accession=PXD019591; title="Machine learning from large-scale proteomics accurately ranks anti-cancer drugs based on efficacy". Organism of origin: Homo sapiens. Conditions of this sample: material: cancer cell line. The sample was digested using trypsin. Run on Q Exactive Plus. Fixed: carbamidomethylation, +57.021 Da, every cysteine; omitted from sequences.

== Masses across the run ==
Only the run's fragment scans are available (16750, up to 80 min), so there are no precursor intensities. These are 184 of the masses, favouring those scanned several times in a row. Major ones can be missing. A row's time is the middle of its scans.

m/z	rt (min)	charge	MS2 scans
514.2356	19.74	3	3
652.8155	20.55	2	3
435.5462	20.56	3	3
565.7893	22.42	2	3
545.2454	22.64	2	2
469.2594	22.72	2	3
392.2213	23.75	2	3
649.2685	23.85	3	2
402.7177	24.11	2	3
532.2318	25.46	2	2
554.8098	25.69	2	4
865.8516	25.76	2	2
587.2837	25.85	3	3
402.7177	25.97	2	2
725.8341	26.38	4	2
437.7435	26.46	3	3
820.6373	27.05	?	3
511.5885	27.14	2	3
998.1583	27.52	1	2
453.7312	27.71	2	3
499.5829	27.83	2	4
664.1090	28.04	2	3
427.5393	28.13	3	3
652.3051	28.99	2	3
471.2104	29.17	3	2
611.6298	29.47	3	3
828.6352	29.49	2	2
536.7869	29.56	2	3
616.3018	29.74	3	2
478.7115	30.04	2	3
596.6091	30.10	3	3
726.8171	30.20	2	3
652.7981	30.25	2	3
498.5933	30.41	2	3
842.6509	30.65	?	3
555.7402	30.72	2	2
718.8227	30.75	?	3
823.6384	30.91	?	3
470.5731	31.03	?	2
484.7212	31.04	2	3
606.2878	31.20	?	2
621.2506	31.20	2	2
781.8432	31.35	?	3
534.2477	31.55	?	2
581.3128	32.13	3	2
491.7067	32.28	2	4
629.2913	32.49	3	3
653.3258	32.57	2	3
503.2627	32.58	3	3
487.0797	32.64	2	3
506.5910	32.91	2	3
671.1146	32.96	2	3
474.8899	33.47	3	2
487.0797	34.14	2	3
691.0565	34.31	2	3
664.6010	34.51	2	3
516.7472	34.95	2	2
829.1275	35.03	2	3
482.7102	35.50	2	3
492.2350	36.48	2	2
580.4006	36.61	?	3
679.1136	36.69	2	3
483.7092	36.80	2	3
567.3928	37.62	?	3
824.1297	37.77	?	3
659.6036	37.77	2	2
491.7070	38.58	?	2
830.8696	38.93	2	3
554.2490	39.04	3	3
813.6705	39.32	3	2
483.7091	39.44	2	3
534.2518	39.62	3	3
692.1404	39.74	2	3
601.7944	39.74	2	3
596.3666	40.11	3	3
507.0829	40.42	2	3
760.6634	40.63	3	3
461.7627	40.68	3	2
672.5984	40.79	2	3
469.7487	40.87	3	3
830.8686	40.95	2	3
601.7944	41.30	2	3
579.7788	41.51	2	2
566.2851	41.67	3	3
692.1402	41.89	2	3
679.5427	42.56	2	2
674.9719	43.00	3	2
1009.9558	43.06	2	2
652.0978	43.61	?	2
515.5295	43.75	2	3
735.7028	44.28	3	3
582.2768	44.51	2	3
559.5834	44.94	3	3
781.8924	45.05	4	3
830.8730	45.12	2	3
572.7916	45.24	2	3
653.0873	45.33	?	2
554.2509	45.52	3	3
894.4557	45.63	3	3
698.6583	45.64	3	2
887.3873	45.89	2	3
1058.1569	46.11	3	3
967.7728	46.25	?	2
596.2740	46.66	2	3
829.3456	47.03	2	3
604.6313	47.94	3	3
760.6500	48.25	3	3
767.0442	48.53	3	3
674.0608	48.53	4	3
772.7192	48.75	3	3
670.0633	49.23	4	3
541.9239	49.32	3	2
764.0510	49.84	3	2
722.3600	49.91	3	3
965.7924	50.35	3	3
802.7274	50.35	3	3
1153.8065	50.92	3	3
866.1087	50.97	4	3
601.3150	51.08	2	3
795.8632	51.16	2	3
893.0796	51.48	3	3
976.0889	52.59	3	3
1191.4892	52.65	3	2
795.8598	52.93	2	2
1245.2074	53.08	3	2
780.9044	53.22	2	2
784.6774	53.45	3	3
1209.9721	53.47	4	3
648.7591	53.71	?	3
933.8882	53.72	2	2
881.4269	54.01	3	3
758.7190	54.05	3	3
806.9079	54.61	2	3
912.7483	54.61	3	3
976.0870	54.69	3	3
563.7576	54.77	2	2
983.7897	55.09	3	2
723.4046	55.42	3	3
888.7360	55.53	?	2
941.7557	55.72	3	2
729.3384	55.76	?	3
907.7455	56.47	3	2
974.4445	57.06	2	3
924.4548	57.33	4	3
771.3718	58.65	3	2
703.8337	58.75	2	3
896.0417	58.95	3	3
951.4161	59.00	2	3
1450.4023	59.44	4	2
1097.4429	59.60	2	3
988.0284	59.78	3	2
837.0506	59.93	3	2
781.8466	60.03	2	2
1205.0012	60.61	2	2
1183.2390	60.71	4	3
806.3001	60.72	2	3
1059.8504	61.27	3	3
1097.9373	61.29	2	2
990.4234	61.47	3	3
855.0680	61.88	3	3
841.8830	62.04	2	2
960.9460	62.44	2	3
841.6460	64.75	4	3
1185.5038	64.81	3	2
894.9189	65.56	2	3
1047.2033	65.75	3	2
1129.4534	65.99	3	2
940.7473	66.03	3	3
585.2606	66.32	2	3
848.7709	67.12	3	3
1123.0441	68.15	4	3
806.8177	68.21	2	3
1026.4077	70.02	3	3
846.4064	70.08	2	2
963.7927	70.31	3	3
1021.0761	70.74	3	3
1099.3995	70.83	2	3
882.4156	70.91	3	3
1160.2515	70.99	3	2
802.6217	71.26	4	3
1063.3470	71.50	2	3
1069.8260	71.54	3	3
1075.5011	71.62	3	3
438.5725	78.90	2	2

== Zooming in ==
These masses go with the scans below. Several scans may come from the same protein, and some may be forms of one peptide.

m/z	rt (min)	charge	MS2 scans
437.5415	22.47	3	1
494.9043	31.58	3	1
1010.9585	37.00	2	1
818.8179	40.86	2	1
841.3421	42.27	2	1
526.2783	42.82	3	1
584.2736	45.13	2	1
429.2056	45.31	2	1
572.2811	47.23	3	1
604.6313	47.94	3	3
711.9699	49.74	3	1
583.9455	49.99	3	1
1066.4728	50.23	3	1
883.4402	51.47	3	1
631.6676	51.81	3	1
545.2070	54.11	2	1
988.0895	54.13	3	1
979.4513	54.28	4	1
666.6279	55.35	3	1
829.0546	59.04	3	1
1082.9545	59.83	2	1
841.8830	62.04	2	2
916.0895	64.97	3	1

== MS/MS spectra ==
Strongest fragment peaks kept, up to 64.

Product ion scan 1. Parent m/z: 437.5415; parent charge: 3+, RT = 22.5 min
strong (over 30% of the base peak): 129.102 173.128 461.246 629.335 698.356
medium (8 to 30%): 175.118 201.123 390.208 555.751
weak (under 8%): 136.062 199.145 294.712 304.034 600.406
Peaks accounted for: {"y1 +R": 175.12, "y4 +SGA": 390.21, "y5 +A": 461.25, "y7 +PA": 629.34, "y11(2+)": 555.75, "b2 +SL": 201.12, "y8-98": 698.36, "a2": 173.13}
Likeliest peptide: SLGEKS[+79.9663]PAASGAR
Assignment confidence: confident
Protein: Surfeit locus protein 6 (SURF6, O75683)

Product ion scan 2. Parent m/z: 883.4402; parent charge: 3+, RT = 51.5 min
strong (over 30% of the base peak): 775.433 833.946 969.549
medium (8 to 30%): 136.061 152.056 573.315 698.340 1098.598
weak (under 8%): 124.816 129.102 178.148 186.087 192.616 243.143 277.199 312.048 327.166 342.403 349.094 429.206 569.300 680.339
Peaks accounted for: {"y7": 775.43, "b2 +AN": 186.09, "y1-18": 129.10, "b7-98": 680.34}
Likeliest peptide: ANQIS[+79.9663]PSNSSLKNPQAGVPPFSSLK
Assignment confidence: possible
Could also be: ANQISPS[+79.9663]NSSLKNPQAGVPPFSSLK - unlikely; ANQISPSNS[+79.9663]SLKNPQAGVPPFSSLK - unlikely; ANQISPSNSS[+79.9663]LKNPQAGVPPFSSLK - unlikely
Same sequence; the site is what is uncertain.
Protein: B-cell CLL/lymphoma 9-like protein (BCL9L, Q86UU0), if the peptide is right

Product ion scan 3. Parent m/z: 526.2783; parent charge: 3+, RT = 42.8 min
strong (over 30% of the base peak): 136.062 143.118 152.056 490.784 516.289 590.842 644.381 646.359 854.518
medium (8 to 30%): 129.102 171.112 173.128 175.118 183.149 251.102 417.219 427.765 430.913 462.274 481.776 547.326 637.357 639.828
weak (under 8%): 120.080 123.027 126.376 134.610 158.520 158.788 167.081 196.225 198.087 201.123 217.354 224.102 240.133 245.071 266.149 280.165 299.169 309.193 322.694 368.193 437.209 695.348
Peaks accounted for: {"y1 +R": 175.12, "y3 +NQ": 417.22, "y4 +V": 516.29, "y5 +K": 644.38, "y5(2+)": 322.69, "y7 +PI": 854.52, "y7(2+)": 427.77, "y11(2+)": 639.83, "b2 +GI": 171.11, "b3 +Q": 299.17, "y8-98(2+)": 462.27, "y9-98(2+)": 490.78, "y10-98(2+)": 547.33, "y11-98(2+)": 590.84, "y12-17(2+)": 695.35, "b4-18": 368.19, "a2": 143.12, "internal-SL-28": 173.13, "internal-SL": 201.12}
Likeliest peptide: GIQSLGS[+79.9663]PIKVNQR
Assignment confidence: confident
Protein: Sciellin (SCEL, O95171)

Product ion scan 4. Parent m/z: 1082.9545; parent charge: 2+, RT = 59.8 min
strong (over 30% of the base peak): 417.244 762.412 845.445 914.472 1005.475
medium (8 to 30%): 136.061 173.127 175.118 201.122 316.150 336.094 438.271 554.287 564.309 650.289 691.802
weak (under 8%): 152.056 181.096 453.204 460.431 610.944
Peaks accounted for: {"y1 +R": 175.12, "y3 +LE": 417.24, "y4 +F": 564.31, "y6 +PT": 762.41, "y10(2+)": 650.29, "b2 +TV": 201.12, "b3 +D": 316.15, "y7-98": 845.45, "y8-98": 1005.48, "y11-98(2+)": 691.80, "a2": 173.13, "internal-GPT[+79.9663]": 336.09}
Likeliest peptide: TVDSQGPT[+79.9663]PVCT[+79.9663]PTFLER
Assignment confidence: likely
Could also be: TVDS[+79.9663]QGPTPVCT[+79.9663]PTFLER - unlikely
Same sequence; the site is what is uncertain.
Protein: MKI67 FHA domain-interacting nucleolar phosphoprotein (NIFK, Q9BYG3)

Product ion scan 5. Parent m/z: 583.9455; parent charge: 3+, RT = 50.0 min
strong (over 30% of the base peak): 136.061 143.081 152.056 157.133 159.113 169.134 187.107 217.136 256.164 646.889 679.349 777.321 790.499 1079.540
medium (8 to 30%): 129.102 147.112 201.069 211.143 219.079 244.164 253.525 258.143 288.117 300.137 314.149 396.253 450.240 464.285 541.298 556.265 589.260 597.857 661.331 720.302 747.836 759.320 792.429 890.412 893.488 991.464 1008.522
Peaks accounted for: {"y1 +K": 147.11, "y2 +P": 244.16, "y6": 720.30, "y7 +G": 777.32, "y8 +L": 890.41, "y9 +T": 991.46, "y11(2+) +AD": 589.26, "y14(2+) +MSV": 747.84, "b2 +AA": 143.08, "b3 +L": 256.16, "y1-18": 129.10, "y4-98": 450.24, "y7-98": 679.35, "y7-18": 759.32, "y8-98": 792.43, "y9-98": 893.49, "y10-98": 1008.52, "y11-98": 1079.54, "b14-18(2+)": 661.33, "internal-SV-28": 159.11, "internal-SV": 187.11, "internal-MS-18": 201.07, "internal-MS": 219.08, "internal-SVA": 258.14, "internal-ADT": 288.12}
Likeliest peptide: AALMSVADTLGTAHS[+79.9663]PK
Assignment confidence: confident
Protein: Probable E3 ubiquitin-protein ligase IRF2BPL (IRF2BPL, Q9H1B7)

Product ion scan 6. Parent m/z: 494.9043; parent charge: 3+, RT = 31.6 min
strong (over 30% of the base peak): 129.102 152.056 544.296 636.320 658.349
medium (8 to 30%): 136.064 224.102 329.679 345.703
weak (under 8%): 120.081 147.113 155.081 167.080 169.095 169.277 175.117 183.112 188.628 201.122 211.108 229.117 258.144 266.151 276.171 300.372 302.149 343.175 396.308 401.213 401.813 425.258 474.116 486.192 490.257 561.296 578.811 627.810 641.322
Peaks accounted for: {"y1 +K": 147.11, "y4 +SQQ": 490.26, "y5 +A": 561.30, "y6 +P": 658.35, "y6(2+)": 329.68, "y10(2+)": 544.30, "b2 +ID": 229.12, "y1-18": 129.10, "y2-17": 258.14, "y6-17": 641.32, "y11-98(2+)": 578.81, "y12-98(2+)": 636.32, "b2-18": 211.11, "a2": 201.12, "internal-PG": 155.08, "internal-PA": 169.10, "internal-FK": 276.17, "internal-PGF": 302.15, "immonium F": 120.08}
Likeliest peptide: IDS[+79.9663]PGFKPASQQK
Assignment confidence: confident
Protein: Tight junction protein 1 (TJP1, Q07157)

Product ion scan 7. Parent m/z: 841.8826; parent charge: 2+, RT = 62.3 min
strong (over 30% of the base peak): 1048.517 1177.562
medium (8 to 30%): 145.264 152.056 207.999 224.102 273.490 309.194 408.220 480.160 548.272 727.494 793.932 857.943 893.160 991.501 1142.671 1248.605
Peaks accounted for: {"y8": 991.50, "y9 +G": 1048.52, "y10 +E": 1177.56, "y11 +A": 1248.61, "b3-98": 224.10, "b5-98": 408.22}
Likeliest peptide: GS[+79.9663]PLAEGPQAFFPER
Assignment confidence: probable
Protein: RelA-associated inhibitor (PPP1R13L, Q8WUF5)

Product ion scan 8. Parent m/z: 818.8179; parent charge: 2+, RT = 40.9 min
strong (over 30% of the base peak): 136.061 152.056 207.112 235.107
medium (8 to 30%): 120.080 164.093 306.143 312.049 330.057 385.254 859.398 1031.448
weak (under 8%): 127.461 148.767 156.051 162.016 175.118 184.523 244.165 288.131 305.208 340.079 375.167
Peaks accounted for: {"y1 +R": 175.12, "y3 +PL": 385.25, "b2 +SF": 235.11, "b3 +A": 306.14, "y8-98": 859.40, "y10-98": 1031.45, "b3-18": 288.13, "b4-18": 375.17, "a2": 207.11, "immonium F": 120.08}
Likeliest peptide: SFASDGDSGTCS[+79.9663]PLR
Assignment confidence: possible
Could also be: SFASDGDS[+79.9663]GTCSPLR - unlikely; SFASDGDSGT[+79.9663]CSPLR - unlikely
Same sequence; the site is what is uncertain.
Protein: Alpha-adducin (ADD1, P35611), if the peptide is right

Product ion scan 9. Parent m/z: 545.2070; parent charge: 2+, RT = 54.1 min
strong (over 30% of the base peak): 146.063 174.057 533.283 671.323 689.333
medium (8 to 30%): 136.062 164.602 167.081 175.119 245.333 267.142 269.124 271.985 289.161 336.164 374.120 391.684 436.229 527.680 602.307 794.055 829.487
Peaks accounted for: {"y1 +R": 175.12, "y2 +N": 289.16, "y3 +F": 436.23, "y4 +P": 533.28, "y4(2+)": 267.14, "b1 +[+42.0106]-M": 174.06, "y5-98": 602.31, "y6-98": 689.33, "a1": 146.06}
Likeliest peptide: [+42.0106]-MESS[+79.9663]PFNR
Assignment confidence: probable
Protein: LIM domain and actin-binding protein 1 (LIMA1, Q9UHB6)

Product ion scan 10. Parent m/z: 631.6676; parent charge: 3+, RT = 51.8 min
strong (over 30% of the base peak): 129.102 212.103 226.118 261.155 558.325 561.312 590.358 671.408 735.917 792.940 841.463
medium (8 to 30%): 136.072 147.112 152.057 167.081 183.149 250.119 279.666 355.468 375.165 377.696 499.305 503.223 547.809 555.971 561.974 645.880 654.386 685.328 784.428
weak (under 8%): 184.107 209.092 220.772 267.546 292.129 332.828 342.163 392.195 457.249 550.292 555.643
Peaks accounted for: {"y1 +K": 147.11, "y2 +N": 261.16, "y5 +PSI": 558.33, "y5(2+)": 279.67, "y6 +L": 671.41, "y9(2+) +PTK": 499.31, "y1-18": 129.10, "y6-17": 654.39, "y11-98(2+)": 590.36, "y13-98(2+)": 735.92, "y14-98(2+)": 792.94, "y15-98(2+)": 841.46, "a2": 183.15, "internal-PN-28": 184.11, "internal-PN": 212.10, "internal-YQ": 292.13, "internal-PNY": 375.17, "internal-PNYQ": 503.22}
Likeliest peptide: IPNYQLS[+79.9663]PTKLPSINK
Assignment confidence: confident
Protein: Nibrin (NBN, O60934)

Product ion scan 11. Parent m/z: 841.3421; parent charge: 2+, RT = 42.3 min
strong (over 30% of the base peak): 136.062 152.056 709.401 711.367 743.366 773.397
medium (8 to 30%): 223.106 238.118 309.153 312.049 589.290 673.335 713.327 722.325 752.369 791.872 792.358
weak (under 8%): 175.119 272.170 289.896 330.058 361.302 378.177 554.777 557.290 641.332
Peaks accounted for: none
Likeliest peptide: unidentified

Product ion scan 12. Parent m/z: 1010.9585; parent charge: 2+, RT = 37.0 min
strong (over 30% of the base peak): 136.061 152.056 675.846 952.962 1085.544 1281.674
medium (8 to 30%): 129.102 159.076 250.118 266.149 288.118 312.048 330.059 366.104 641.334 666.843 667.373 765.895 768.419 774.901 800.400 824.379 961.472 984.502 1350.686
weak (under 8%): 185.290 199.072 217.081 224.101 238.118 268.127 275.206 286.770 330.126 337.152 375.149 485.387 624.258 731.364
Peaks accounted for: {"y2 +KK": 275.21, "y6": 667.37, "y7 +T": 768.42, "y9 +SE": 984.50, "y10 +T": 1085.54, "y12 +PV": 1281.67, "y12(2+)": 641.33, "b2 +SA": 159.08, "b3 +E": 288.12, "b4 +S": 375.15, "y1-18": 129.10, "y13-98": 1350.69, "y13-98(2+)": 675.85, "y15-98(2+)": 774.90, "internal-ES-18": 199.07, "internal-ES": 217.08, "internal-PTS[+79.9663]": 366.10}
Likeliest peptide: SAESPTS[+79.9663]PVTSETGSTFKK
Assignment confidence: confident
Protein: A-kinase anchor protein 12 (AKAP12, Q02952)

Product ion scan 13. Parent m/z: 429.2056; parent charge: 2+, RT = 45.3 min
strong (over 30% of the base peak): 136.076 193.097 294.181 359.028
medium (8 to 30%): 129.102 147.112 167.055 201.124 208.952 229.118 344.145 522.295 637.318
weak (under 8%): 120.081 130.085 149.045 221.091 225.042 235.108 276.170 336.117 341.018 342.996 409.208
Peaks accounted for: {"y1 +K": 147.11, "y2 +F": 294.18, "y3 +D": 409.21, "b2 +DL": 229.12, "y1-18": 129.10, "y1-17": 130.09, "y2-18": 276.17, "a2": 201.12, "internal-YGD": 336.12, "immonium F": 120.08, "immonium Y": 136.08}
Likeliest peptide: DLYGDFK
Assignment confidence: possible
Protein: Neuronal membrane glycoprotein M6-a (GPM6A, P51674), if the peptide is right

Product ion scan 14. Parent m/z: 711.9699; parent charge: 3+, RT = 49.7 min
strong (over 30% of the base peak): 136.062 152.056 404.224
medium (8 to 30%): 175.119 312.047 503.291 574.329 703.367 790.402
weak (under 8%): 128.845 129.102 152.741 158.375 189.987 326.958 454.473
Peaks accounted for: {"y1 +R": 175.12, "y4 +GAT": 404.22, "y5 +V": 503.29, "y6 +A": 574.33, "y7 +E": 703.37, "y8 +S": 790.40}
Likeliest peptide: LGASEAAAFDS[+79.9663]DESEAVGATR
Assignment confidence: possible
Could also be: LGAS[+79.9663]EAAAFDSDESEAVGATR - possible
Same sequence; the site is what is uncertain.
Protein: Protein KIBRA (WWC1, Q8IX03)

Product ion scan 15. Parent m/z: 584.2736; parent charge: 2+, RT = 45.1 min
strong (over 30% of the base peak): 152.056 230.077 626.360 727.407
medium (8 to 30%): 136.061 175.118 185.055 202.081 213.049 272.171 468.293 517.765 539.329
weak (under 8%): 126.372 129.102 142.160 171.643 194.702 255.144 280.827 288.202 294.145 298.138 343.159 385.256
Peaks accounted for: {"y1 +R": 175.12, "y2 +P": 272.17, "y3 +L": 385.26, "b2 +DN": 230.08, "b3 +L": 343.16, "y2-17": 255.14, "y4-98": 468.29, "y5-98": 539.33, "y6-98": 626.36, "y7-98": 727.41, "b2-17": 213.05, "a2": 202.08}
Likeliest peptide: DNLTSAT[+79.9663]LPR
Assignment confidence: probable
Protein: RelA-associated inhibitor (PPP1R13L, Q8WUF5)

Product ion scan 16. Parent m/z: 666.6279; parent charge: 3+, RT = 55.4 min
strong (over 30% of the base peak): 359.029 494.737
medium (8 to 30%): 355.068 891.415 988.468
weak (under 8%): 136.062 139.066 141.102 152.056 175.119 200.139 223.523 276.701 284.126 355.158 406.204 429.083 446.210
Peaks accounted for: {"y1 +R": 175.12, "y4 +SGS": 406.20, "y9": 891.42, "y9(2+)": 446.21, "y10 +P": 988.47, "y10(2+)": 494.74, "b3-98": 284.13, "b4-98": 355.16}
Likeliest peptide: S[+79.9663]VDALDDLTPPSTAESGSR
Assignment confidence: likely
Could also be: SVDALDDLT[+79.9663]PPSTAESGSR - unlikely
Same sequence; the site is what is uncertain.
Protein: Lipolysis-stimulated lipoprotein receptor (LSR, Q86X29)

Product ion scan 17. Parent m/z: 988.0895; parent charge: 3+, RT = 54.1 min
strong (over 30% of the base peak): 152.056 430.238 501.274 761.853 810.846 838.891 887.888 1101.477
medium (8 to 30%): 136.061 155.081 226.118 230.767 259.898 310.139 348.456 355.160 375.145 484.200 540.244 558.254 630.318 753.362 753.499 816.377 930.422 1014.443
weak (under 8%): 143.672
Peaks accounted for: {"y4": 430.24, "y5 +A": 501.27, "y6 +E": 630.32, "y8 +GE": 816.38, "y15(2+)": 810.85, "y17(2+) +PG": 887.89, "b5": 558.25, "y10-98": 1014.44, "y11-98": 1101.48, "y15-98(2+)": 761.85, "y17-98(2+)": 838.89, "b5-18": 540.24, "internal-PG": 155.08, "internal-PQ": 226.12, "internal-PQE": 355.16, "internal-PQEE": 484.20}
Likeliest peptide: MPETVPQEEM[+15.9949]PGPPLNSES[+79.9663]GEEAPTGR
Assignment confidence: probable
Could also be: MPETVPQEEM[+15.9949]PGPPLNS[+79.9663]ESGEEAPTGR - unlikely
Same sequence; the site is what is uncertain.
Protein: DNA-directed RNA polymerase I subunit RPA34 (POLR1G, O15446)

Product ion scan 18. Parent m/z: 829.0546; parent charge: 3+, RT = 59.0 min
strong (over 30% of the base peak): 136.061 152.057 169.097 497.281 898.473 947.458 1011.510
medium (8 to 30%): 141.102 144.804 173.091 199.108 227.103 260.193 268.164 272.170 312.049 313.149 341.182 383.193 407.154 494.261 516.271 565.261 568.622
Peaks accounted for: {"y2 +PR": 272.17, "y4 +PQ": 497.28, "y9(2+)": 565.26, "b2 +AP": 169.10, "b3 +V": 268.16, "b5 +PE": 494.26, "y9-98(2+)": 516.27, "y17-98(2+)": 947.46, "a2": 141.10, "internal-PE-28": 199.11, "internal-PE": 227.10, "internal-PGLD": 383.19}
Likeliest peptide: APVPEPGLDLSLS[+79.9663]PRPDS[+79.9663]PQPR
Assignment confidence: likely
Could also be: APVPEPGLDLS[+79.9663]LSPRPDS[+79.9663]PQPR - unlikely
Same sequence; the site is what is uncertain.
Protein: Protein phosphatase 1 regulatory subunit 35 (PPP1R35, Q8TAP8)

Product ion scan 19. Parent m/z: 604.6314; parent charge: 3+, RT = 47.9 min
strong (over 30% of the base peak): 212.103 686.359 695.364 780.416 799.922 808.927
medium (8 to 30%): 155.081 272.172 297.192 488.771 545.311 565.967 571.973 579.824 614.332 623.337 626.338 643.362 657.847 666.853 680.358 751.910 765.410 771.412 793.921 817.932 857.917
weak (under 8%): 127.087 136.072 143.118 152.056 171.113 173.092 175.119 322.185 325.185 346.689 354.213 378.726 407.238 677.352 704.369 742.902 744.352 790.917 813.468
Peaks accounted for: {"y1 +R": 175.12, "y2 +P": 272.17, "y6": 643.36, "y6(2+)": 322.19, "y7(2+) +L": 378.73, "y8 +G": 813.47, "y8(2+)": 407.24, "y9(2+) +Y": 488.77, "y10(2+) +L": 545.31, "y14(2+)": 744.35, "y17(2+) +GGL": 857.92, "b2 +PG": 155.08, "b3 +G": 212.10, "b4 +L": 325.19, "y6-17": 626.34, "y11-98(2+)": 579.82, "y12-98(2+)": 623.34, "y13-98(2+)": 666.85, "y14-98(2+)": 695.36, "y15-98(2+)": 751.91, "y16-98(2+)": 780.42, "y17-98(2+)": 808.93, "a2": 127.09, "a4": 297.19, "prec-98(3+)": 571.97, "internal-GL-28": 143.12, "internal-GL": 171.11}
Likeliest peptide: PGGLGSSS[+79.9663]LYGLGASRPR
Assignment confidence: probable
Could also be: PGGLGSS[+79.9663]SLYGLGASRPR - unlikely
Same sequence; the site is what is uncertain.
Protein: Keratin, type II cytoskeletal 7 (KRT7, P08729) (or a close relative)

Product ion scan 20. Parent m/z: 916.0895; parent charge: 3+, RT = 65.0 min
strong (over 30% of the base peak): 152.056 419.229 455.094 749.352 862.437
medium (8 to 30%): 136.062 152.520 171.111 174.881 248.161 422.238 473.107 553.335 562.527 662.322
Peaks accounted for: {"y2 +TK": 248.16, "y4 +GN": 419.23, "y6 +GW": 662.32, "y7 +S": 749.35, "y8 +I": 862.44, "b2 +VA": 171.11, "b6-98": 553.34}
Likeliest peptide: VASIS[+79.9663]LPTSCASAGTQCLISGWGNTK
Assignment confidence: unlikely
Could also be: VAS[+79.9663]ISLPTSCASAGTQCLISGWGNTK - unlikely; VASISLPTSCAS[+79.9663]AGTQCLISGWGNTK - unlikely; VASISLPTS[+79.9663]CASAGTQCLISGWGNTK - unlikely
Same sequence; the site is what is uncertain.
Protein: Serine protease 1 (PRSS1, P00760, Bos taurus), a common contaminant, if the peptide is right

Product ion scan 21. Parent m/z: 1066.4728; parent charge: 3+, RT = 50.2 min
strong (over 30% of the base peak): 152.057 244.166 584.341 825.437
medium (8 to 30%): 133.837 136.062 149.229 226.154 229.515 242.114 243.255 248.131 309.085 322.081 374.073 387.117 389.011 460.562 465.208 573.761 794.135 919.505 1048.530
Peaks accounted for: {"y2 +PK": 244.17, "y6": 584.34, "y9 +PGS": 825.44, "y12(2+) +PGS[+79.9663]": 573.76, "y2-18": 226.15, "y12-98": 1048.53, "internal-PGS": 242.11, "internal-PGS[+79.9663]": 322.08}
Likeliest peptide: TNLTSQSSTTNLPGSPGS[+79.9663]PGSPGS[+79.9663]PGSPGSVPK
Assignment confidence: unlikely
Could also be: TNLTSQSSTTNLPGS[+79.9663]PGSPGSPGS[+79.9663]PGSPGSVPK - unlikely; TNLTSQSSTTNLPGSPGSPGS[+79.9663]PGS[+79.9663]PGSPGSVPK - unlikely
Same sequence; the site is what is uncertain.
Protein: Serine/threonine-protein phosphatase 4 regulatory subunit 3A (PPP4R3A, Q6IN85), if the peptide is right

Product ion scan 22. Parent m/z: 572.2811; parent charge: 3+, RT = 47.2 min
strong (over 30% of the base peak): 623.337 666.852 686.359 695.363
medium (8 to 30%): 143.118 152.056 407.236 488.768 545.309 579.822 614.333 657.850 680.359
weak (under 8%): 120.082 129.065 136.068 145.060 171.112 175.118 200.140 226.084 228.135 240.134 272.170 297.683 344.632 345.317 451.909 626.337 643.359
Against scan 19, this peptide measures about 97.05 Da lighter. The peaks in common include that scan's y1, y2, y6, y8(2+), y9(2+) and y10(2+). Moved by the same mass: that scan's b4 to 228.14 (b3 here).
Peaks accounted for: {"y1 +R": 175.12, "y2 +P": 272.17, "y6": 643.36, "y8(2+) +GL": 407.24, "y9(2+) +Y": 488.77, "y10(2+) +L": 545.31, "b3 +GGL": 228.14, "y6-17": 626.34, "y11-98(2+)": 579.82, "y12-98(2+)": 623.34, "y13-98(2+)": 666.85, "y14-98(2+)": 695.36, "a3": 200.14, "internal-GA": 129.07, "internal-GL-28": 143.12, "internal-GS": 145.06, "internal-GL": 171.11}
Likeliest peptide: GGLGSSS[+79.9663]LYGLGASRPR
Assignment confidence: probable
Could also be: GGLGSS[+79.9663]SLYGLGASRPR - unlikely
Same sequence; the site is what is uncertain.
Protein: Keratin, type II cytoskeletal 7 (KRT7, P08729) (or a close relative)

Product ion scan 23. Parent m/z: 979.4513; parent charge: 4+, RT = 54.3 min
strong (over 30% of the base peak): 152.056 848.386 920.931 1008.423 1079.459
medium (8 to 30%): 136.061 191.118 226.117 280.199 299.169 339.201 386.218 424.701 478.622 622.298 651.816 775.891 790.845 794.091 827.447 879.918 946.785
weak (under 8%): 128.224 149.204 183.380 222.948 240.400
Peaks accounted for: {"y5": 622.30, "y7 +PE": 848.39, "y7(2+)": 424.70, "y8 +C": 1008.42, "y9 +A": 1079.46, "y16(2+)": 920.93, "b8": 827.45, "a2": 191.12, "internal-PQ": 226.12, "internal-QLG": 299.17, "internal-PQL": 339.20}
Likeliest peptide: AFPQLGGRPGPEGEGS[+79.9663]LESQPPPLQTQACPESSCLR
Assignment confidence: unlikely
Could also be: AFPQLGGRPGPEGEGSLES[+79.9663]QPPPLQTQACPESSCLR - unlikely
Same sequence; the site is what is uncertain.
Protein: Protein HEXIM1 (HEXIM1, O94992), if the peptide is right

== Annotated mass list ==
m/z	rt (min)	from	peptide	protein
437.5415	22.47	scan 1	SLGEKS[+79.9663]PAASGAR	SURF6
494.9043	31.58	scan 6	IDS[+79.9663]PGFKPASQQK	TJP1
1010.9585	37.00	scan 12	SAESPTS[+79.9663]PVTSETGSTFKK	AKAP12
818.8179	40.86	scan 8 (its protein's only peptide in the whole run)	SFASDGDSGTCS[+79.9663]PLR (uncertain)	ADD1, if the peptide is right (rests on one peptide)
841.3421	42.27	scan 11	not assigned	-
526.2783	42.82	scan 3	GIQSLGS[+79.9663]PIKVNQR	SCEL
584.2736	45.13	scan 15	DNLTSAT[+79.9663]LPR	PPP1R13L
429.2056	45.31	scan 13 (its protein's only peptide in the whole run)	DLYGDFK (uncertain)	GPM6A, if the peptide is right (rests on one peptide)
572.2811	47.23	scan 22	GGLGSSS[+79.9663]LYGLGASRPR (site uncertain)	KRT7 (or a close relative)
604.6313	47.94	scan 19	PGGLGSSS[+79.9663]LYGLGASRPR (site uncertain)	KRT7 (or a close relative)
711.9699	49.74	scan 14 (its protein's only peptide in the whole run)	LGASEAAAFDS[+79.9663]DESEAVGATR (site uncertain)	WWC1 (rests on one peptide)
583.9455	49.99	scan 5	AALMSVADTLGTAHS[+79.9663]PK	IRF2BPL
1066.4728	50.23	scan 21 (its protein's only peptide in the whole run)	TNLTSQSSTTNLPGSPGS[+79.9663]PGSPGS[+79.9663]PGSPGSVPK (only a guess)	PPP4R3A, if the peptide is right (rests on one peptide)
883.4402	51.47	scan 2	ANQIS[+79.9663]PSNSSLKNPQAGVPPFSSLK (only a guess)	BCL9L, if the peptide is right
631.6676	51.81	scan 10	IPNYQLS[+79.9663]PTKLPSINK	NBN
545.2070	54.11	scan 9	[+42.0106]-MESS[+79.9663]PFNR	LIMA1
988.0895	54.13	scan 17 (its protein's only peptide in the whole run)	MPETVPQEEM[+15.9949]PGPPLNSES[+79.9663]GEEAPTGR (site uncertain)	POLR1G (rests on one peptide)
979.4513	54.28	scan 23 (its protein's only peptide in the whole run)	AFPQLGGRPGPEGEGS[+79.9663]LESQPPPLQTQACPESSCLR (only a guess)	HEXIM1, if the peptide is right (rests on one peptide)
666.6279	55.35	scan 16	S[+79.9663]VDALDDLTPPSTAESGSR (site uncertain)	LSR
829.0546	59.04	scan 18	APVPEPGLDLSLS[+79.9663]PRPDS[+79.9663]PQPR (site uncertain)	PPP1R35
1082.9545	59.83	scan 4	TVDSQGPT[+79.9663]PVCT[+79.9663]PTFLER (site uncertain)	NIFK
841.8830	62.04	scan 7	GS[+79.9663]PLAEGPQAFFPER	PPP1R13L
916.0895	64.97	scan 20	VASIS[+79.9663]LPTSCASAGTQCLISGWGNTK (only a guess)	PRSS1 of Bos taurus, a contaminant, if the peptide is right

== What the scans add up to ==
- Scans 7 and 15: 2 peptides of RelA-associated inhibitor (PPP1R13L, Q8WUF5). These scans cover residues 186-200 and 302-311 of its 828 residues.
- Scans 19 and 22: 2 peptides of Keratin, type II cytoskeletal 7 (KRT7, P08729). These scans cover residues 31-48 of its 469 residues.